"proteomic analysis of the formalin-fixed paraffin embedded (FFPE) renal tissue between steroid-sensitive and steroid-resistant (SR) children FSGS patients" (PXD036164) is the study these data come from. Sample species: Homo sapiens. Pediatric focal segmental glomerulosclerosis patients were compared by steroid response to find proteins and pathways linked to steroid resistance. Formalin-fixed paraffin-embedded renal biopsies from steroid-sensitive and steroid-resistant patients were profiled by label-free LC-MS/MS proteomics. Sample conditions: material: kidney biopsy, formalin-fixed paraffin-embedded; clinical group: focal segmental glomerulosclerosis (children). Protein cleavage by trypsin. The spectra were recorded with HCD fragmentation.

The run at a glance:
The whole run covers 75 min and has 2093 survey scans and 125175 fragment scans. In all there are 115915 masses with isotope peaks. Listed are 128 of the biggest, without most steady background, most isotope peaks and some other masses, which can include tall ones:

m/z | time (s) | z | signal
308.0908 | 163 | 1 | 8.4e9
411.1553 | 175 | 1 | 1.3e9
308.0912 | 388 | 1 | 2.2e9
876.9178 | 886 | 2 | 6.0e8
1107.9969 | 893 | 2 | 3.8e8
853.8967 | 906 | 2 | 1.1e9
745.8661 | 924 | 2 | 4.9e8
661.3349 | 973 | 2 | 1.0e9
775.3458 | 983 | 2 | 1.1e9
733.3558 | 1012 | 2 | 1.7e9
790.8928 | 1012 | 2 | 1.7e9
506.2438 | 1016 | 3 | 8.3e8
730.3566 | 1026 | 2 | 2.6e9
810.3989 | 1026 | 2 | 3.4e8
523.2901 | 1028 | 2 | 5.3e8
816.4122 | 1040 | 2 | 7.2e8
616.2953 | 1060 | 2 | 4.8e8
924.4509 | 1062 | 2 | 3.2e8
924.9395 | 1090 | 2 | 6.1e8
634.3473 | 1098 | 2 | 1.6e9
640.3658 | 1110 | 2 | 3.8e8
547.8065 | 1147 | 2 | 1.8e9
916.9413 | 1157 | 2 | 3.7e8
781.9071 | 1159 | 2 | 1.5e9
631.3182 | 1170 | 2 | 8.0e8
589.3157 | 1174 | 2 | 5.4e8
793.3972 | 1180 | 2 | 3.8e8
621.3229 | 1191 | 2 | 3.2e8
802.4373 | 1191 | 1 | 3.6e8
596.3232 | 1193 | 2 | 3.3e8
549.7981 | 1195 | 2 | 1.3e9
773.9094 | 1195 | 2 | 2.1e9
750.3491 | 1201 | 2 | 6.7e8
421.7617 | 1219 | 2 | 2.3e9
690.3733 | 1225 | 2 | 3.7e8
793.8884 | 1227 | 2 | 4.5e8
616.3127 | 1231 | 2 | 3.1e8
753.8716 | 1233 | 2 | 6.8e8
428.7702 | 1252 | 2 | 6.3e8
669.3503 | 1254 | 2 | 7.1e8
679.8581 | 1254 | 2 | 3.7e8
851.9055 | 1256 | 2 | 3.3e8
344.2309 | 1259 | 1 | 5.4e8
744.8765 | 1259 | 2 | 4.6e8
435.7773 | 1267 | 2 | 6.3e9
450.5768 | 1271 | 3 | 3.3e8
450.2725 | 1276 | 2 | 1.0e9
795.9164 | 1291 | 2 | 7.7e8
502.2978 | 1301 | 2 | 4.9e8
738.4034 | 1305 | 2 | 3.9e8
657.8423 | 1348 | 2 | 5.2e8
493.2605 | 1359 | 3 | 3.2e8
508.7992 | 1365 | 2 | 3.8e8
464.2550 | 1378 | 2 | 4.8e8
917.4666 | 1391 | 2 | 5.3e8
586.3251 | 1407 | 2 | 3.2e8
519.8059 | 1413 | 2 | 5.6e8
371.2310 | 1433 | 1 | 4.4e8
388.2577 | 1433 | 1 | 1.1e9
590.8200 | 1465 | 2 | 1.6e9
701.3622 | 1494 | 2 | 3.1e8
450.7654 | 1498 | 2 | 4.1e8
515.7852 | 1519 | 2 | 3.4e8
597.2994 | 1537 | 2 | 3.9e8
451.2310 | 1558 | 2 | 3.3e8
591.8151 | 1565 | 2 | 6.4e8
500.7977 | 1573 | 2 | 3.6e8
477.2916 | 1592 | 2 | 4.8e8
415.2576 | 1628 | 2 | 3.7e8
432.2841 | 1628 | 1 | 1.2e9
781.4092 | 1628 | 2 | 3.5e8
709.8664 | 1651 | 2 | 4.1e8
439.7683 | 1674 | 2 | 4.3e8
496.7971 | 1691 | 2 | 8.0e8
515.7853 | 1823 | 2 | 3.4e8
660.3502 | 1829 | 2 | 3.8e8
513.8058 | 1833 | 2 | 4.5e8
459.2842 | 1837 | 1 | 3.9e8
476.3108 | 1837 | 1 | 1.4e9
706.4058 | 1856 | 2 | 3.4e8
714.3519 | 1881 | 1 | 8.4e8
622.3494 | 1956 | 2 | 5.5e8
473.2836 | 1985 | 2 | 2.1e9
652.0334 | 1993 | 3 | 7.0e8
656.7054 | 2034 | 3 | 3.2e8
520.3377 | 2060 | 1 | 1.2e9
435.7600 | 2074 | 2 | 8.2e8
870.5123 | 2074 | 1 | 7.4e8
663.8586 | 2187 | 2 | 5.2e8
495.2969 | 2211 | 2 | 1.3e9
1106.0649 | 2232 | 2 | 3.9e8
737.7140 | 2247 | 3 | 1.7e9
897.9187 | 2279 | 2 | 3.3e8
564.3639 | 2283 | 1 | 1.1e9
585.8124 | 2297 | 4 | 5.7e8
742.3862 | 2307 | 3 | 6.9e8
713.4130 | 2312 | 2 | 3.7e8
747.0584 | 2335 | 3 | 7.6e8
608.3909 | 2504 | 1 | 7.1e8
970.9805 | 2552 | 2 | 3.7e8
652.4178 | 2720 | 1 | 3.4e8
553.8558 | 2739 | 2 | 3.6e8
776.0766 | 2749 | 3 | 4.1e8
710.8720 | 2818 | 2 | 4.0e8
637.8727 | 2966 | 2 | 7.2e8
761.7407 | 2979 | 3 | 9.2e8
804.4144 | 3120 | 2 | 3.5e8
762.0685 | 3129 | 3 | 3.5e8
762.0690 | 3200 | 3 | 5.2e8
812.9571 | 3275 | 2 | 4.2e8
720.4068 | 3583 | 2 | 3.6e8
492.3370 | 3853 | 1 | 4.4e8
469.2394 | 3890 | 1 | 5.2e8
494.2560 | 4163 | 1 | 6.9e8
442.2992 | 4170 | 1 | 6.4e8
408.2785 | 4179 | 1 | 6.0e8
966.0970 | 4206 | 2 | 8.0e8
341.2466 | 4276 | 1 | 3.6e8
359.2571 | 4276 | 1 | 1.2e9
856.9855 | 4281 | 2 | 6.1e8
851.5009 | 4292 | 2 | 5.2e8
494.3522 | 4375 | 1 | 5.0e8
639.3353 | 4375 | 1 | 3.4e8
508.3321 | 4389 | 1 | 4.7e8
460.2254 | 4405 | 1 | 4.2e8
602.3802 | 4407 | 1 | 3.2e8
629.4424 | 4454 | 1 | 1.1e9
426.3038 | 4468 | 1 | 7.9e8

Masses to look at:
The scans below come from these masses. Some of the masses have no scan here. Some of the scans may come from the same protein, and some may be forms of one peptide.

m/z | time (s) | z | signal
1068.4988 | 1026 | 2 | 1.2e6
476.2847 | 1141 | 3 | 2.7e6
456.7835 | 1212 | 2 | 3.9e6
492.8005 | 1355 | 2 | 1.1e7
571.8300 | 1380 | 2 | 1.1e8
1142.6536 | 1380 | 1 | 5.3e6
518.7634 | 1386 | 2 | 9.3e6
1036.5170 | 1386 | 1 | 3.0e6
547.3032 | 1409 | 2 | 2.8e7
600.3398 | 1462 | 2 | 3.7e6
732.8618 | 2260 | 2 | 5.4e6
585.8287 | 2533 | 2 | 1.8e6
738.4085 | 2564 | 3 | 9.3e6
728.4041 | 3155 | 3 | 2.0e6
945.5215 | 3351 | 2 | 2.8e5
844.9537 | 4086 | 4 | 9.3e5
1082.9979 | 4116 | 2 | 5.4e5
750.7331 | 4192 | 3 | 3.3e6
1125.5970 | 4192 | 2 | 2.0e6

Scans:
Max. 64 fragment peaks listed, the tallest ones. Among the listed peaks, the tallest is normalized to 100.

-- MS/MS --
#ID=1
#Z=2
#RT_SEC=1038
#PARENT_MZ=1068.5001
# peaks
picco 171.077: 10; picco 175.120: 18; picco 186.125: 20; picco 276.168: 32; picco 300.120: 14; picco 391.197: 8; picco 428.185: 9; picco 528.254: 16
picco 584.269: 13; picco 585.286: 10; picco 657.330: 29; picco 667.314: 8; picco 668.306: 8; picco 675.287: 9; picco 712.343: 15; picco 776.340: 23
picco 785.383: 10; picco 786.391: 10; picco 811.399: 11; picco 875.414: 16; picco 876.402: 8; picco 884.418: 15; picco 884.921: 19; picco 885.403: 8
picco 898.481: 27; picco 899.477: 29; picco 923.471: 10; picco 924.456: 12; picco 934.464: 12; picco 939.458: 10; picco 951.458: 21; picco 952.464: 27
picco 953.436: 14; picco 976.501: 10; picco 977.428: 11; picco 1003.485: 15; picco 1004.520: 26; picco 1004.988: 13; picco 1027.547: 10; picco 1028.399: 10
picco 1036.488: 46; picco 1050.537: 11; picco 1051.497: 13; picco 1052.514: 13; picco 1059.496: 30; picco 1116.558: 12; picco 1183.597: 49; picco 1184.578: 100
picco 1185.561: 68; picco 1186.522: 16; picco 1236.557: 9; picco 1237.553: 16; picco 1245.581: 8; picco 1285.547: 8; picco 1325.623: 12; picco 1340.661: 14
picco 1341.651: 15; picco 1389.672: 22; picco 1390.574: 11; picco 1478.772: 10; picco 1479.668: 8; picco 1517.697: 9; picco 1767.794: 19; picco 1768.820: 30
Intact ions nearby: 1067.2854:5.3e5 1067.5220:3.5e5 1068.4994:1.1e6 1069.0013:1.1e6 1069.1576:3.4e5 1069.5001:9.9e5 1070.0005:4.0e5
Leading candidate: LASAEM[Oxidation]QGSELQVTM[Oxidation]HDTR (confidence 0.99)
Protein: Basal cell adhesion molecule (BCAM, P50895)
Identified fragments:
- 175.120: y(1)
- 276.168: y(2)
- 391.197: y(3)
- 528.254: y(4)
- 675.287: y(5)
- 776.340: y(6)
- 875.414: y(7)
- 1003.485: y(8)
- 1116.558: y(9)
- 1245.581: y(10)
- 1389.672: y(12)
- 1517.697: y(13)
- 712.343: y(6)-CH4SO
- 1036.488: precursor-CH4SO²⁺
- 1059.496: precursor-H2O²⁺

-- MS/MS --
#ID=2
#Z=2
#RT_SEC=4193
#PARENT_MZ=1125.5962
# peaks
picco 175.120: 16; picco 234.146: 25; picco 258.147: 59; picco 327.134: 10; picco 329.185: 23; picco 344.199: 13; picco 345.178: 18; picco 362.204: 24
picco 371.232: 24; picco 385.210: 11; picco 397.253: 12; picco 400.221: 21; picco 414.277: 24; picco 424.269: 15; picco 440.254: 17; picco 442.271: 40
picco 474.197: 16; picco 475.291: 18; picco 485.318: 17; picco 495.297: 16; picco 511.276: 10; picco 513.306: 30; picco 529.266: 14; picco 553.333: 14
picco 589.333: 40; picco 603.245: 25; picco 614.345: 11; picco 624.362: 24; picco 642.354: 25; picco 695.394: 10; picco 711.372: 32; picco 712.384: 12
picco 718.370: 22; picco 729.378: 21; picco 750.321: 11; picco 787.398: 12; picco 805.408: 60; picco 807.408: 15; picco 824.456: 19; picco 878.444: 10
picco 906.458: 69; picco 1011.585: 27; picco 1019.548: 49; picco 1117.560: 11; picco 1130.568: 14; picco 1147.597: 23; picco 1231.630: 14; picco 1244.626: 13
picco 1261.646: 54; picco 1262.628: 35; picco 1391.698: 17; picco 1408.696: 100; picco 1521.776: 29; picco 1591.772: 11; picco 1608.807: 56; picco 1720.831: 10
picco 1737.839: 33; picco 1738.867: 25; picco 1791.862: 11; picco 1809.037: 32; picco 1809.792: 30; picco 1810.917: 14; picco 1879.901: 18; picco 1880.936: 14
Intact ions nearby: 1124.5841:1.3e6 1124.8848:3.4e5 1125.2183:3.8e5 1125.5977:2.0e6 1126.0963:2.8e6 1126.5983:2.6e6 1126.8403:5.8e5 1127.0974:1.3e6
Leading candidate: SGILAAESIFNQLTSENLQSK (confidence 0.99)
Protein: Electron transfer flavoprotein-ubiquinone oxidoreductase, mitochondrial (ETFDH, Q16134)
Identified fragments:
- 234.146: y(2)
- 362.204: y(3)
- 475.291: y(4)
- 589.333: y(5)
- 718.370: y(6)
- 805.408: y(7)
- 906.458: y(8)
- 1019.548: y(9)
- 1147.597: y(10)
- 1261.646: y(11)
- 1408.696: y(12)
- 1521.776: y(13)
- 1608.807: y(14)
- 1737.839: y(15)
- 258.147: b(3)
- 371.232: b(4)
- 442.271: b(5)
- 513.306: b(6)
- 642.354: b(7)
- 729.378: b(8)
- 1231.630: b(12)
- 344.199: y(3)-H2O
- 345.178: y(3)-NH3
- 787.398: y(7)-H2O
- 1130.568: y(10)-NH3
- 1244.626: y(11)-NH3
- 1391.698: y(12)-NH3
- 1591.772: y(14)-NH3
- 1720.831: y(15)-NH3
- 1791.862: y(16)-NH3
- 495.297: b(6)-H2O
- 711.372: b(8)-H2O
- 824.456: b(9)-H2O
- 414.277: a(5)
- 329.185: internal LQS
- 385.210: internal LAAE

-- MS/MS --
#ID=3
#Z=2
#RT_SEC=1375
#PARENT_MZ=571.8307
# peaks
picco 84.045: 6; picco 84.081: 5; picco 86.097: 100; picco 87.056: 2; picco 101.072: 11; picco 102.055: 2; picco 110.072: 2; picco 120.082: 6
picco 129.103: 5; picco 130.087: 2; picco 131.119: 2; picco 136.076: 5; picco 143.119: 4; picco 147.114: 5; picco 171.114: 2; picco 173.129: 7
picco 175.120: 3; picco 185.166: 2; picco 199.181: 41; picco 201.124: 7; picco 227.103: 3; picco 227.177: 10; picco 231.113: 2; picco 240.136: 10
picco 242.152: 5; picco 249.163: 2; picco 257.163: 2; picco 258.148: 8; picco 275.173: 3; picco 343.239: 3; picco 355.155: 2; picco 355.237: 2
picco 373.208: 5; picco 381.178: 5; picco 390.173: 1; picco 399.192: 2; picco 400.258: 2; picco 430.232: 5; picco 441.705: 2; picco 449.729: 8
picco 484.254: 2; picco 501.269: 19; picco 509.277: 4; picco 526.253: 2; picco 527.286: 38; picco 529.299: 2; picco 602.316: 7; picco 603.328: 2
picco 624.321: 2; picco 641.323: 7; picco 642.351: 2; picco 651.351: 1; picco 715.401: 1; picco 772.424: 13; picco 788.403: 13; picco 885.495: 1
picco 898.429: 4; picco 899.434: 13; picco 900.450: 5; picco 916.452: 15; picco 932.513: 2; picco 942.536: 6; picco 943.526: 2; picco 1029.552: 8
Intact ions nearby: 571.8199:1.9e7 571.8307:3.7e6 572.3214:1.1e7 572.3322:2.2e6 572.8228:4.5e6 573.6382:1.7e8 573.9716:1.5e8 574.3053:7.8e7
Leading candidate: ISGLGLTPEQK (confidence 0.99)
Protein: Apoptosis-inducing factor 1, mitochondrial (AIFM1, O95831)
Identified fragments:
- 147.114: y(1)
- 275.173: y(2)
- 501.269: y(4)
- 602.316: y(5)
- 715.401: y(6)
- 772.424: y(7)
- 942.536: y(9)
- 201.124: b(2)
- 258.148: b(3)
- 129.103: y(1)-H2O
- 130.087: y(1)-NH3
- 257.163: y(2)-H2O
- 240.136: b(3)-H2O
- 173.129: a(2)
- 143.119: internal GL-CO
- 171.114: internal GL
- 227.103: internal PE
- 84.045: Imm-E-H2O
- 84.081: Imm-K-NH3
- 86.097: Imm-L/I
- 101.072: Imm-Q
- 102.055: Imm-E

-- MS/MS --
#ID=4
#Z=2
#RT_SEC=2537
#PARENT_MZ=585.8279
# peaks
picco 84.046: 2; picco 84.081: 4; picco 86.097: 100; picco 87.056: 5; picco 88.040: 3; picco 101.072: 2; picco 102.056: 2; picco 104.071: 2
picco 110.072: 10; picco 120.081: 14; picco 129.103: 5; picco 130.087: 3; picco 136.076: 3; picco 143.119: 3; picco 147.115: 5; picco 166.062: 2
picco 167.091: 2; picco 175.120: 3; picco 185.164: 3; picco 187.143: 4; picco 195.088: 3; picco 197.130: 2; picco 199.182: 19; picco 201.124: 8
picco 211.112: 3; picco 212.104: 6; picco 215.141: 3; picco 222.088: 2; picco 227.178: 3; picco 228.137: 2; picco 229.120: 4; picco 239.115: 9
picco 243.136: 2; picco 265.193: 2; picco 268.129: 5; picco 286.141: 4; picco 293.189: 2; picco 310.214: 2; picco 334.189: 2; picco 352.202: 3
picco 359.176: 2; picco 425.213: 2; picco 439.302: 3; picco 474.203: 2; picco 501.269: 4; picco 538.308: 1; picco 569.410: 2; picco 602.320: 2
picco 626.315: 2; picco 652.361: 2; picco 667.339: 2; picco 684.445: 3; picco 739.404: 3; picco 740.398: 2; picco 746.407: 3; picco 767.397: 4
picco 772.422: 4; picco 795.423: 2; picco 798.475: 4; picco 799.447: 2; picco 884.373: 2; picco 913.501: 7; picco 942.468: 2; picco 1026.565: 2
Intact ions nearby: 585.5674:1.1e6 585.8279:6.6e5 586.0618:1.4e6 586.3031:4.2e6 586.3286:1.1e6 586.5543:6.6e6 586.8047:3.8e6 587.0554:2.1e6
Compared with scan 3, this peptide measures about 27.99 Da heavier. The peaks in common include scan 3's y(1), y(4), y(5) and y(7). Shifted by that mass: scan 3's b(2) to 229.120, b(3) to 286.141.
Leading candidate: [Formyl]-ISGLGLTPEQK (confidence 0.75)
Protein: Apoptosis-inducing factor 1, mitochondrial (AIFM1, O95831), if the peptide is right
Identified fragments:
- 147.115: y(1)
- 501.269: y(4)
- 602.320: y(5)
- 772.422: y(7)
- 229.120: b(2)
- 286.141: b(3)
- 129.103: y(1)-H2O
- 130.087: y(1)-NH3
- 211.112: b(2)-H2O
- 268.129: b(3)-H2O
- 652.361: b(7)-H2O
- 201.124: a(2)
- 197.130: internal LT-H2O
- 215.141: internal LT
- 228.137: internal GLG
- 84.046: Imm-E-H2O
- 84.081: Imm-K-NH3
- 86.097: Imm-L/I
- 101.072: Imm-Q
- 102.056: Imm-E

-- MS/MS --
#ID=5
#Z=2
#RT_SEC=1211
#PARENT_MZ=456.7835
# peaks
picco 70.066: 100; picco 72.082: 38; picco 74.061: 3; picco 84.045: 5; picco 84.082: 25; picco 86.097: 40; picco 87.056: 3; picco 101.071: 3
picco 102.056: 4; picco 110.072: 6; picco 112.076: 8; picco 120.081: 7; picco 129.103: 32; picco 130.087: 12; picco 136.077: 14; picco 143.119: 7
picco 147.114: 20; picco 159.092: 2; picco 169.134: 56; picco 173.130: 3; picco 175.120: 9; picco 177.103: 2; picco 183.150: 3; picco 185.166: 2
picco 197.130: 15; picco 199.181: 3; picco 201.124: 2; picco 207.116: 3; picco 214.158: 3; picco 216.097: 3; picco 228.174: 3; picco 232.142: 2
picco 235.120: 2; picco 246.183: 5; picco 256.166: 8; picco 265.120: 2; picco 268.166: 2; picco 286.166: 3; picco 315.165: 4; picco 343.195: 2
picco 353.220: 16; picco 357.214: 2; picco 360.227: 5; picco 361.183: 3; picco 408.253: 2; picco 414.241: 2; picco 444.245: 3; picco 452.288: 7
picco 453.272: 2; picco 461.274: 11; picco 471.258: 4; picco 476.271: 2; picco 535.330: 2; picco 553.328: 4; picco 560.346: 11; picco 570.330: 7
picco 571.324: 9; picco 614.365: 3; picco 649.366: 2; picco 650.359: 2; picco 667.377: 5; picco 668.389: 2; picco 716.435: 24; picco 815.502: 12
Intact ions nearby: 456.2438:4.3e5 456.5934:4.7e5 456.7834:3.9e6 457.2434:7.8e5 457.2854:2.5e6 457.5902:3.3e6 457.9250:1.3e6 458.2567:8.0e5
Leading candidate: [Formyl]-VKTNVPVK (confidence 0.75)
Protein: RNA-binding protein Raly (RALY, Q9UKM9), if the peptide is right
Identified fragments:
- 147.114: y(1)
- 246.183: y(2)
- 256.166: b(2)
- 357.214: b(3)
- 471.258: b(4)
- 570.330: b(5)
- 667.377: b(6)
- 129.103: y(1)-H2O
- 130.087: y(1)-NH3
- 649.366: b(6)-H2O
- 650.359: b(6)-NH3
- 228.174: a(2)
- 70.066: Imm-P
- 72.082: Imm-V
- 74.061: Imm-T
- 84.082: Imm-K-NH3
- 87.056: Imm-N

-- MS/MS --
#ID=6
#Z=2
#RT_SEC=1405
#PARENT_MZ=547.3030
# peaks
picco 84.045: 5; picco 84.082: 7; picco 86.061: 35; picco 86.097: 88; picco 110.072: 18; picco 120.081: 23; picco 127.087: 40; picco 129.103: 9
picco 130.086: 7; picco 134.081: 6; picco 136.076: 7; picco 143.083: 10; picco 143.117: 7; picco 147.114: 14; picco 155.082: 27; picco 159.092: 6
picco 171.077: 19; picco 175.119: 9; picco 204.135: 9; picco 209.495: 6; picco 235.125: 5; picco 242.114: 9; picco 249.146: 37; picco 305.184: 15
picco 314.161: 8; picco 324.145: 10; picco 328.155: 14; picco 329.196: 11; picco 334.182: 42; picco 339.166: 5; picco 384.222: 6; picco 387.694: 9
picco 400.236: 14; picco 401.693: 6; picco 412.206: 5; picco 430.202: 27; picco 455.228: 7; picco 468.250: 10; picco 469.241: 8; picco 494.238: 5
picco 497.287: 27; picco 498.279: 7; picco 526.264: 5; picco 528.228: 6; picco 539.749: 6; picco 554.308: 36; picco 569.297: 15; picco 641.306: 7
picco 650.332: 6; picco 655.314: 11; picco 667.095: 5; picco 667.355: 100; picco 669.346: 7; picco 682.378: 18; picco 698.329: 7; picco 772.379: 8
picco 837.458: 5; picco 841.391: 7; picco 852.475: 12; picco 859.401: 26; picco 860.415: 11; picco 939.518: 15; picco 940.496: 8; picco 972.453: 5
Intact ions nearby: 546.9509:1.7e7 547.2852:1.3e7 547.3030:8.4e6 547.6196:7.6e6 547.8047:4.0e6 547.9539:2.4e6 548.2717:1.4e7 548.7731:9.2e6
Leading candidate: GPSGLLTYTGK (confidence 0.99)
Protein: NADH-cytochrome b5 reductase 1 (CYB5R1, Q9UHQ9)
Identified fragments:
- 147.114: y(1)
- 204.135: y(2)
- 305.184: y(3)
- 468.250: y(4)
- 569.297: y(5)
- 682.378: y(6)
- 852.475: y(8)
- 939.518: y(9)
- 155.082: b(2)
- 242.114: b(3)
- 129.103: y(1)-H2O
- 130.086: y(1)-NH3
- 127.087: a(2)
- 84.082: Imm-K-NH3
- 86.097: Imm-L/I
- 136.076: Imm-Y

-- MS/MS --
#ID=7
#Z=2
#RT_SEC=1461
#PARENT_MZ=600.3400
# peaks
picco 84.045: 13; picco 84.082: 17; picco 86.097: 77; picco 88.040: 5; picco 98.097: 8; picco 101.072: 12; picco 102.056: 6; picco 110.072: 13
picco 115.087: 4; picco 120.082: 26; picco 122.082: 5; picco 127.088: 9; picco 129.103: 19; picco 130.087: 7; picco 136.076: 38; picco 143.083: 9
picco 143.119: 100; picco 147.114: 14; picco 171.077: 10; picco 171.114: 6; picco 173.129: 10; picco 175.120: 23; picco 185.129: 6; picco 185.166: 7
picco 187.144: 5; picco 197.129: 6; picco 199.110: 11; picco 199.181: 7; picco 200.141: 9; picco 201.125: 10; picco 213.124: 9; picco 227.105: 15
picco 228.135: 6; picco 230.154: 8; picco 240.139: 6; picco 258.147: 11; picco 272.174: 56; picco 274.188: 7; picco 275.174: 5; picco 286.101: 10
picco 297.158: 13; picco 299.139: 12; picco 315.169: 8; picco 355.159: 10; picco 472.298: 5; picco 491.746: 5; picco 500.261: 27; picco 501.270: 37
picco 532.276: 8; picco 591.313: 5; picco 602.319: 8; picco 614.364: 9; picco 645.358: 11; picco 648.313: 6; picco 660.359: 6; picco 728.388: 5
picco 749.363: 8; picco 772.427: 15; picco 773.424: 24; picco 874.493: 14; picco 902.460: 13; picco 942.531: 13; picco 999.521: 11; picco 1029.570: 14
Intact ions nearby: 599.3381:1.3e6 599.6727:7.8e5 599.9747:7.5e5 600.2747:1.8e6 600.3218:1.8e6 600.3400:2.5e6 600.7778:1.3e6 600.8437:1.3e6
Against scan 3, the neutral mass is about 57.02 Da heavier. Shared peaks include that scan's y(1), y(2), y(4), y(5), y(7) and y(9). Shifted by that mass: scan 3's b(2) to 258.147, b(3) to 315.169.
Leading candidate: [Carbamidomethyl]-ISGLGLTPEQK (confidence 0.85)
Protein: Apoptosis-inducing factor 1, mitochondrial (AIFM1, O95831)
Identified fragments:
- 147.114: y(1)
- 275.174: y(2)
- 501.270: y(4)
- 602.319: y(5)
- 772.427: y(7)
- 942.531: y(9)
- 1029.570: y(10)
- 171.114: b(1)
- 258.147: b(2)
- 315.169: b(3)
- 129.103: y(1)-H2O
- 130.087: y(1)-NH3
- 240.139: b(2)-H2O
- 297.158: b(3)-H2O
- 143.119: a(1)
- 230.154: a(2)
- 228.135: internal GLG
- 84.045: Imm-E-H2O
- 84.082: Imm-K-NH3
- 86.097: Imm-L/I
- 101.072: Imm-Q
- 102.056: Imm-E

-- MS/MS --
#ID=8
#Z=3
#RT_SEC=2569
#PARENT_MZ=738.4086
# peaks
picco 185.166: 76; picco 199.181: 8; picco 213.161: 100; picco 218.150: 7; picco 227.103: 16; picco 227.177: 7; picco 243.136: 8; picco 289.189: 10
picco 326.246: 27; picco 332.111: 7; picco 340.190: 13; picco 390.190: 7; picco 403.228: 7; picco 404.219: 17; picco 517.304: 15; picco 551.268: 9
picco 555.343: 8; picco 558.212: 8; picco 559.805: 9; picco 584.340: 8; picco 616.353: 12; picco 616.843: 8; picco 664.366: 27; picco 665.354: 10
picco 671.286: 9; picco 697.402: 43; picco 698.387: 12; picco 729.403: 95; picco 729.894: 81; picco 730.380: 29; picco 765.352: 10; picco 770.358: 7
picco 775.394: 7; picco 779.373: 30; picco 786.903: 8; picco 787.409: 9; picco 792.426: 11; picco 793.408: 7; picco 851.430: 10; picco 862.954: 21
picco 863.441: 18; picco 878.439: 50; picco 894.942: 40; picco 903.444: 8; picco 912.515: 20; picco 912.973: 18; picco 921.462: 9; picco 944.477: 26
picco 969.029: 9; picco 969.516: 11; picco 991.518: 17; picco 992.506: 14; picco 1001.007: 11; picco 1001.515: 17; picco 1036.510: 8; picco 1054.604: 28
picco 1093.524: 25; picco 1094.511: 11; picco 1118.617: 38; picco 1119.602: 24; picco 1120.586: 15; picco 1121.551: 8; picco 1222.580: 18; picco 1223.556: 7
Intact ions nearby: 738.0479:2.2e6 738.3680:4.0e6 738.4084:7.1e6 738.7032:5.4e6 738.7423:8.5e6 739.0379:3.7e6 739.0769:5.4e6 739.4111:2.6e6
Leading candidate: no confident match

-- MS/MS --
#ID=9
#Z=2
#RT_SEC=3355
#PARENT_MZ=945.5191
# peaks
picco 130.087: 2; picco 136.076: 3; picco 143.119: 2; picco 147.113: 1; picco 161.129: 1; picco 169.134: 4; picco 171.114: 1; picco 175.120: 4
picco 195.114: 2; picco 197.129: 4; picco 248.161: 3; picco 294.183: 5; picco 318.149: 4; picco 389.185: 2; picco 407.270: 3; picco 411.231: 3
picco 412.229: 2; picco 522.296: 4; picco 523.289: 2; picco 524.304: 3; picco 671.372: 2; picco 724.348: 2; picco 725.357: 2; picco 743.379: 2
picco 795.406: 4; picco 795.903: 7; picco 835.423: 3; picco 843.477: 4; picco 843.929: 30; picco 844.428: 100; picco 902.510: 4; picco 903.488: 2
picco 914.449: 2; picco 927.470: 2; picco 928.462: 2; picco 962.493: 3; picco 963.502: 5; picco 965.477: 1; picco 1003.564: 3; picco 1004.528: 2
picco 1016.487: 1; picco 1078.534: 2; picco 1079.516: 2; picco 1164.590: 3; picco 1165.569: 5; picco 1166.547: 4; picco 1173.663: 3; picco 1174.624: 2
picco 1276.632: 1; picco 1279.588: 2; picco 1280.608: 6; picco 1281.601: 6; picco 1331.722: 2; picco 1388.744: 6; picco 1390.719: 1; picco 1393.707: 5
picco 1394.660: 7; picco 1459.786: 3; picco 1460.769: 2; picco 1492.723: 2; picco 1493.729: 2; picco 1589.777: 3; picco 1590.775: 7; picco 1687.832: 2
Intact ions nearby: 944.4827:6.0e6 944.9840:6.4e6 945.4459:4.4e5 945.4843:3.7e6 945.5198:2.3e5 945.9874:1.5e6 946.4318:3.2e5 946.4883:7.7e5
Leading candidate: LGM[Oxidation]IAGGTGITPM[Dioxidation]LQLIR (confidence 0.40)
Protein: NADH-cytochrome b5 reductase 1 (CYB5R1, Q9UHQ9) (or a close relative), if the peptide is right
Identified fragments:
- 175.120: y(1)
- 902.510: y(7)
- 1003.564: y(8)
- 1173.663: y(10)
- 1331.722: y(12)
- 1388.744: y(13)
- 1459.786: y(14)
- 171.114: b(2)
- 318.149: b(3)
- 143.119: a(2)

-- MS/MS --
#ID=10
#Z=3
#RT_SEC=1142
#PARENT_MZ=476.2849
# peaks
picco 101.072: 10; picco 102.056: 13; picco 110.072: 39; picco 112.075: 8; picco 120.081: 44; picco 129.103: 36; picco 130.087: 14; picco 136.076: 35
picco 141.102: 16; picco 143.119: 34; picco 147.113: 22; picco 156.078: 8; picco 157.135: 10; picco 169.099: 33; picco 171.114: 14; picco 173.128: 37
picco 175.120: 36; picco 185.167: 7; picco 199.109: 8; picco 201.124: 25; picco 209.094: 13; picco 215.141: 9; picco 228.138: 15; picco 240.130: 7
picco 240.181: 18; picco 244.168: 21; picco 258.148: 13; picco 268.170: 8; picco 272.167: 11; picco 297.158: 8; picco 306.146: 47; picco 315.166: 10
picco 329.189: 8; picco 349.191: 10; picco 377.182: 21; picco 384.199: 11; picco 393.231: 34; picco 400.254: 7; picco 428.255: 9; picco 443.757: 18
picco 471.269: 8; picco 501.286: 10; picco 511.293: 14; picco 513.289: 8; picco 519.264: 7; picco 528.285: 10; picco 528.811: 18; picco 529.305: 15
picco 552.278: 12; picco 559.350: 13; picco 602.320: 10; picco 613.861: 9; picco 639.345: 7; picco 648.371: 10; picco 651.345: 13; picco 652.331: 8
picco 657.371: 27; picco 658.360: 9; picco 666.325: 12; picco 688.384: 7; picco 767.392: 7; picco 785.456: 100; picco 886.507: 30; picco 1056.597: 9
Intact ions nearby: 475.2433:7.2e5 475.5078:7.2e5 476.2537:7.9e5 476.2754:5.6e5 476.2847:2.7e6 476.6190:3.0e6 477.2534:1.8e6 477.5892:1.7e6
Against scan 3, the neutral mass is about 284.19 Da heavier. Recurring here: scan 3's b(2), b(3) and y(1). Shifted by that mass: that scan's y(2) to 559.350 (y(4) here), y(4) to 785.456 (y(6) here), y(5) to 886.507 (y(7) here), y(7) to 1056.597 (y(9) here).
Leading candidate: ISGLGLTPEQK[Dimethyl]QK (confidence 0.85)
Protein: Apoptosis-inducing factor 1, mitochondrial (AIFM1, O95831)
Identified fragments:
- 147.113: y(1)
- 559.350: y(4)
- 785.456: y(6)
- 393.231: y(6)²⁺
- 886.507: y(7)
- 443.757: y(7)²⁺
- 1056.597: y(9)
- 528.811: y(9)²⁺
- 613.861: y(11)²⁺
- 657.371: y(12)²⁺
- 201.124: b(2)
- 258.148: b(3)
- 428.255: b(5)
- 129.103: y(1)-H2O
- 130.087: y(1)-NH3
- 648.371: y(12)-H2O²⁺
- 240.130: b(3)-H2O
- 173.128: a(2)
- 400.254: a(5)
- 315.166: internal SGLG
- 511.293: internal PEQK[Dimethyl]
- 639.345: internal PEQK[Dimethyl]Q
- 101.072: Imm-Q
- 102.056: Imm-E

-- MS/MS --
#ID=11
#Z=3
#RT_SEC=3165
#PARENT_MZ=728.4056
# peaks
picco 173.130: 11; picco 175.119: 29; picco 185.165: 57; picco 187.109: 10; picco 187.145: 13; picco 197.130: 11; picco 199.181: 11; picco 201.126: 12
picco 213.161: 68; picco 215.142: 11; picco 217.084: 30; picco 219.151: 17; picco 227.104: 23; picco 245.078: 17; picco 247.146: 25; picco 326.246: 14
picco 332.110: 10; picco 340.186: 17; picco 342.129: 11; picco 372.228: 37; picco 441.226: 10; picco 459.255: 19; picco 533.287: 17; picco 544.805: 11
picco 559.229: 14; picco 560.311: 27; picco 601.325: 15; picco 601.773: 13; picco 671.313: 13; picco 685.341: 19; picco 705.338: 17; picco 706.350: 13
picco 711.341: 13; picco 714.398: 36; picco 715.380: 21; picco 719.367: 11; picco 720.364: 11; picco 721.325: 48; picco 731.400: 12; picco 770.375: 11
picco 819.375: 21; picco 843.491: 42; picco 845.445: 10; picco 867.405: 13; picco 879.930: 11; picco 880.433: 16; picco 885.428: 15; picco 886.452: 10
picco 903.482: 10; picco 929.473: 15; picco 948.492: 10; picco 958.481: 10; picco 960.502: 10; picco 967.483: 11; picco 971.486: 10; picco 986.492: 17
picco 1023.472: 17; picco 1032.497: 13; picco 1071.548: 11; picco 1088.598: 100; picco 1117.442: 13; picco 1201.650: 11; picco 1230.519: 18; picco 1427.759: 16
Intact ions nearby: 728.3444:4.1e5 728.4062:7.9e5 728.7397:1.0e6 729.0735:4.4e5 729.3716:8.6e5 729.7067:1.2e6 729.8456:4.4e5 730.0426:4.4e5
Leading candidate: VLIVSEDPELPYMRPPLSK (confidence 0.90)
Protein: Apoptosis-inducing factor 1, mitochondrial (AIFM1, O95831)
Identified fragments:
- 1088.598: y(9)
- 544.805: y(9)²⁺
- 1427.759: y(12)
- 714.398: y(12)²⁺
- 879.930: y(15)²⁺
- 929.473: y(16)²⁺
- 213.161: b(2)
- 326.246: b(3)
- 1071.548: y(9)-NH3
- 185.165: a(2)
- 332.110: internal SED
- 340.186: internal PEL
- 342.129: internal EDP
- 880.433: y(15)²⁺ 13C

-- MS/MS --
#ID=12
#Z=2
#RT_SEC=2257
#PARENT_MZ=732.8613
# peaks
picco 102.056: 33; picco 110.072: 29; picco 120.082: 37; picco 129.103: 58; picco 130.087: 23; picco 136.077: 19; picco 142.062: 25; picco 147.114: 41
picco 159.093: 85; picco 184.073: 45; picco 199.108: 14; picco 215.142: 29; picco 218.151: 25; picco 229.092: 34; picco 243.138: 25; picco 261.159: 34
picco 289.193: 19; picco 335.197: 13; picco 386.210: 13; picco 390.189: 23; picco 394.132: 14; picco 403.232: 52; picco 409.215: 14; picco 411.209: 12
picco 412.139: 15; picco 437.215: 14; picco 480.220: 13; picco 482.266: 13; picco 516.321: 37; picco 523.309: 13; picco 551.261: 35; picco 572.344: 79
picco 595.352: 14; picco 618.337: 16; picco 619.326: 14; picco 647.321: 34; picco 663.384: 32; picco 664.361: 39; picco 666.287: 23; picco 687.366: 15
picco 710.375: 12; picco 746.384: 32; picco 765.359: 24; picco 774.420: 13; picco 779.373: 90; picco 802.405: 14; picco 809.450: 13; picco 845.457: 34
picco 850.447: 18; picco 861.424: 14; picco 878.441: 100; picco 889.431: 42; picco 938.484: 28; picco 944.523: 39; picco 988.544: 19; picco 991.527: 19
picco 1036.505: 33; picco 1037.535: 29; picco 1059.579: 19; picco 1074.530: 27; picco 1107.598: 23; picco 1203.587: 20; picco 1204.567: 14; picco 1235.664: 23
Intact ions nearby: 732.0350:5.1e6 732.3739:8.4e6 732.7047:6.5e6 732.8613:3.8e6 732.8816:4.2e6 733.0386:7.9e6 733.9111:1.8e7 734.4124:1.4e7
Leading candidate: no reliable match

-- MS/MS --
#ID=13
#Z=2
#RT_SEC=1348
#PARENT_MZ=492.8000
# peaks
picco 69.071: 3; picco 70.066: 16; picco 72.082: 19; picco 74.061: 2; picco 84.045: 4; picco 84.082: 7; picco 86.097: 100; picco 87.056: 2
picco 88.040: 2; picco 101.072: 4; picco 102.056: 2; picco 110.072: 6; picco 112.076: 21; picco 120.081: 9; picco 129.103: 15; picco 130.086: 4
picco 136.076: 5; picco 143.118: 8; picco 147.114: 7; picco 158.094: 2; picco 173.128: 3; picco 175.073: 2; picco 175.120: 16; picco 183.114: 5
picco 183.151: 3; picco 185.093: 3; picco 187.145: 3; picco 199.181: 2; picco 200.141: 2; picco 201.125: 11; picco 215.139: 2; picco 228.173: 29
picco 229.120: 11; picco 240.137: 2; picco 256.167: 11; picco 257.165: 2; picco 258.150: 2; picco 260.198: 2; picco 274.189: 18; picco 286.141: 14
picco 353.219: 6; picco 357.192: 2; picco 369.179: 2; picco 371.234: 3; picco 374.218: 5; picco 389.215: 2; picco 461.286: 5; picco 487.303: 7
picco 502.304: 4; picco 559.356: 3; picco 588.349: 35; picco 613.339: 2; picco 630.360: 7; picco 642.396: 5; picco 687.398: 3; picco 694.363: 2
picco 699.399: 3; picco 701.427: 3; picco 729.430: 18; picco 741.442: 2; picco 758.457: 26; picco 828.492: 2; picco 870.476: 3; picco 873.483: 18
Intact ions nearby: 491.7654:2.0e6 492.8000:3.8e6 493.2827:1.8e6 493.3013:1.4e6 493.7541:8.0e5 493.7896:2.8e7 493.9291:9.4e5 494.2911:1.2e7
Leading candidate: K[Formyl]VVQLDVR (confidence 0.85)
Protein: Apoptosis-inducing factor 1, mitochondrial (AIFM1, O95831)
Identified fragments:
- 175.120: y(1)
- 274.189: y(2)
- 389.215: y(3)
- 502.304: y(4)
- 630.360: y(5)
- 729.430: y(6)
- 828.492: y(7)
- 256.167: b(2)
- 158.094: y(1)-NH3
- 257.165: y(2)-NH3
- 613.339: y(5)-NH3
- 129.103: a(1)
- 228.173: a(2)
- 201.125: internal LD-CO
- 229.120: internal LD
- 72.082: Imm-V
- 84.045: Imm-Q-NH3
- 86.097: Imm-L/I
- 88.040: Imm-D
- 101.072: Imm-Q

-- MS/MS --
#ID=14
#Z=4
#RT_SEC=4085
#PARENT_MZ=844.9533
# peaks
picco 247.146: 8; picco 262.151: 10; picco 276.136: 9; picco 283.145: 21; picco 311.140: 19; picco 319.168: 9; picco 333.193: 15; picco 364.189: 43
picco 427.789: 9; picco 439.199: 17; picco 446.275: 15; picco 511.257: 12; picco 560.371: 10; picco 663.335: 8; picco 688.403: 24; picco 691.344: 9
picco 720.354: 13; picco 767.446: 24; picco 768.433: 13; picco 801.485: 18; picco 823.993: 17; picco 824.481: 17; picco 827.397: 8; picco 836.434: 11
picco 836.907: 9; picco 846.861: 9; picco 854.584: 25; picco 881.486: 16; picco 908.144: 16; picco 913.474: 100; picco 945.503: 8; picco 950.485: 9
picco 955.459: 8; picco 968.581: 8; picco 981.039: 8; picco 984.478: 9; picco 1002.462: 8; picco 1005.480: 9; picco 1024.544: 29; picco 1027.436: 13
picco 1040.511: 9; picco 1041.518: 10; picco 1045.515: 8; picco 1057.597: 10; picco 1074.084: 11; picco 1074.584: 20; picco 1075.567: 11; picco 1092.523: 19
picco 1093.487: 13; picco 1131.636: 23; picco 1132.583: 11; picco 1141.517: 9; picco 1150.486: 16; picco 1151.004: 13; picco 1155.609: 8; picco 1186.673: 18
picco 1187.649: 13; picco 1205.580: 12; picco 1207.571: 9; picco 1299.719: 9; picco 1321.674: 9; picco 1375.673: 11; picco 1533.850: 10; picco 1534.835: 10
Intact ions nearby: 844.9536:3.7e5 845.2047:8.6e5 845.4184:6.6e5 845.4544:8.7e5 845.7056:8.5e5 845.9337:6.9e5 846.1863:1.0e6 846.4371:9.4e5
Leading candidate: SIYFQPPSFYVSAQDLPHIENGGVAVLTGK[Methyl]K (confidence 0.35)
Protein: Apoptosis-inducing factor 1, mitochondrial (AIFM1, O95831), if the peptide is right
Identified fragments:
- 560.371: y(5)
- 1186.673: y(12)
- 1533.850: y(15)
- 767.446: y(15)²⁺
- 823.993: y(16)²⁺
- 881.486: y(17)²⁺
- 945.503: y(18)²⁺
- 981.039: y(19)²⁺
- 1024.544: y(20)²⁺
- 1074.084: y(21)²⁺
- 1155.609: y(22)²⁺
- 913.474: y(26)³⁺
- 364.189: b(3)
- 511.257: b(4)
- 1074.584: y(21)²⁺ 13C

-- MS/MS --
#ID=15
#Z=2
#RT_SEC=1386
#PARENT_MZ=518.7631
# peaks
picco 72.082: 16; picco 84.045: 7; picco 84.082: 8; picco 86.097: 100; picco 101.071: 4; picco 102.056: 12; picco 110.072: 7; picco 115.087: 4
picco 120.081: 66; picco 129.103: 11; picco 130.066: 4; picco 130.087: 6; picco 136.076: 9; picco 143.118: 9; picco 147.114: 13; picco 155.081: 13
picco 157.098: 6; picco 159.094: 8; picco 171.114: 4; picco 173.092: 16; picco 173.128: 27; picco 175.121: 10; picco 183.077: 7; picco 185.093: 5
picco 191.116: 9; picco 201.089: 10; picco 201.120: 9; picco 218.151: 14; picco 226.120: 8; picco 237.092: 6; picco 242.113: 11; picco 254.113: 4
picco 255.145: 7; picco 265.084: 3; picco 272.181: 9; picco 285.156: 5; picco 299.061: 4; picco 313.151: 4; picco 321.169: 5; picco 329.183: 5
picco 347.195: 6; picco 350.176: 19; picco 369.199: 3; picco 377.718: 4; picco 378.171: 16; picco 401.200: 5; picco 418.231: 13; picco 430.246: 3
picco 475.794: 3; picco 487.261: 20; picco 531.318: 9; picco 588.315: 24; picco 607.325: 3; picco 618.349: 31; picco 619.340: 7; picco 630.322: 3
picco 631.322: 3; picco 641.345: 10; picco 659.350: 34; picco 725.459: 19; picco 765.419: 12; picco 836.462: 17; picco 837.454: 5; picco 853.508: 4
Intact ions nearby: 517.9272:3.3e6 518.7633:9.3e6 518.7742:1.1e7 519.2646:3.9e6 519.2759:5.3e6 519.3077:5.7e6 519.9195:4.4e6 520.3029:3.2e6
Leading candidate: C[Trioxidation]LIATGGTPR (confidence 0.85)
Protein: Apoptosis-inducing factor 1, mitochondrial (AIFM1, O95831)
Identified fragments:
- 175.121: y(1)
- 430.246: y(4)
- 487.261: y(5)
- 588.315: y(6)
- 659.350: y(7)
- 265.084: b(2)
- 378.171: b(3)
- 255.145: y(2)-NH3
- 641.345: y(7)-H2O
- 321.169: y(7)-H2O²⁺
- 377.718: y(8)-H2O²⁺
- 237.092: a(2)
- 350.176: a(3)
- 313.151: internal GGTP
- 86.097: Imm-L/I

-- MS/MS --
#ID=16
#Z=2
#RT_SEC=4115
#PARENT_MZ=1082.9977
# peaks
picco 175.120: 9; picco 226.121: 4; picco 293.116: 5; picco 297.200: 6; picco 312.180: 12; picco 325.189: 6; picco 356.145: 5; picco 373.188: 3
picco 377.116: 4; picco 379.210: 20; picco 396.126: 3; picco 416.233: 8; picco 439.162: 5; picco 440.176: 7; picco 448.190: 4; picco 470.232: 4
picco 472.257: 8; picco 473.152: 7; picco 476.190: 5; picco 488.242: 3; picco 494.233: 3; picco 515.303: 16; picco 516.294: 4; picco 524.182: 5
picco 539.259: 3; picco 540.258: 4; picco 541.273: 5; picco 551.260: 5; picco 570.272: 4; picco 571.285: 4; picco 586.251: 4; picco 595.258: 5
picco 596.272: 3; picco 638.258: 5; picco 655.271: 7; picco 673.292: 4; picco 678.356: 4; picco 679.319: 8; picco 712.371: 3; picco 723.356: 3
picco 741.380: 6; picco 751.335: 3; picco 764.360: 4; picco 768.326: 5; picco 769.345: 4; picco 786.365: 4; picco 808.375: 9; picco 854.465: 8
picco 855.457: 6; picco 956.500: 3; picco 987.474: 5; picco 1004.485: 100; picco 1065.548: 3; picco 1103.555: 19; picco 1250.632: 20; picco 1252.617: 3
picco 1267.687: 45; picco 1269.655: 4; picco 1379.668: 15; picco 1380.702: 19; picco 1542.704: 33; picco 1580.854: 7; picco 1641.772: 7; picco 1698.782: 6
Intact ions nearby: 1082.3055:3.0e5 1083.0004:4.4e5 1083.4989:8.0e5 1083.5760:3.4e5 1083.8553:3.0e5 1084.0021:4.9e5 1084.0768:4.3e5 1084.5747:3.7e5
Leading candidate: FC[Trioxidation]PAGVYEFVPVEQGDGFR (confidence 0.85)
Protein: Electron transfer flavoprotein-ubiquinone oxidoreductase, mitochondrial (ETFDH, Q16134)
Identified fragments:
- 175.120: y(1)
- 379.210: y(3)
- 494.233: y(4)
- 551.260: y(5)
- 679.319: y(6)
- 1004.485: y(9)
- 1103.555: y(10)
- 1250.632: y(11)
- 1379.668: y(12)
- 1542.704: y(13)
- 1641.772: y(14)
- 396.126: b(3)
- 524.182: b(5)
- 226.121: internal PAG
- 293.116: internal YE
- 325.189: internal PAGV
- 377.116: internal C[Trioxidation]PAG

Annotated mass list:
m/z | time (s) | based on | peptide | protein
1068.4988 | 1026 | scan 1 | LASAEM[Oxidation]QGSELQVTM[Oxidation]HDTR | BCAM
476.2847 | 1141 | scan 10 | ISGLGLTPEQK[Dimethyl]QK | AIFM1
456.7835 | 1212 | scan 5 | [Formyl]-VKTNVPVK (uncertain) | RALY, if the peptide is right
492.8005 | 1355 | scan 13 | K[Formyl]VVQLDVR | AIFM1
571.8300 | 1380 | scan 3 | ISGLGLTPEQK | AIFM1
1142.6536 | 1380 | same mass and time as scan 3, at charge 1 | ISGLGLTPEQK | AIFM1
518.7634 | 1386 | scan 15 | C[Trioxidation]LIATGGTPR | AIFM1
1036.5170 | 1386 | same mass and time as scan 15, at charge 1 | C[Trioxidation]LIATGGTPR | AIFM1
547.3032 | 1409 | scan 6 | GPSGLLTYTGK | CYB5R1
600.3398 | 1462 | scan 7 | [Carbamidomethyl]-ISGLGLTPEQK | AIFM1
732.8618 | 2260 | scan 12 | not assigned | -
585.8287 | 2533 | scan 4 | [Formyl]-ISGLGLTPEQK (uncertain) | AIFM1, if the peptide is right
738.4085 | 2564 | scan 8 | not assigned | -
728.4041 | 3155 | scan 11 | VLIVSEDPELPYMRPPLSK | AIFM1
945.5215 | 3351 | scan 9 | LGM[Oxidation]IAGGTGITPM[Dioxidation]LQLIR (only a guess) | CYB5R1 (or a close relative), if the peptide is right
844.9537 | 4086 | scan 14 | SIYFQPPSFYVSAQDLPHIENGGVAVLTGK[Methyl]K (only a guess) | AIFM1, if the peptide is right
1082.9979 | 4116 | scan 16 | FC[Trioxidation]PAGVYEFVPVEQGDGFR | ETFDH
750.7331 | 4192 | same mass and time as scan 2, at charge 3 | SGILAAESIFNQLTSENLQSK | ETFDH
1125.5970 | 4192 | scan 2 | SGILAAESIFNQLTSENLQSK | ETFDH

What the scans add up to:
- Scans 2 and 16: 2 peptides of Electron transfer flavoprotein-ubiquinone oxidoreductase, mitochondrial (ETFDH, Q16134). These scans cover residues 406-426 and 560-578 of its 617 residues.
- Scans 3, 7, 10, 11, 13 and 15: 5 peptides of Apoptosis-inducing factor 1, mitochondrial (AIFM1, O95831). These scans cover residues 99-111, 159-177, 232-239 and 256-265 of its 613 residues. Scans 4 and 14 may belong here too.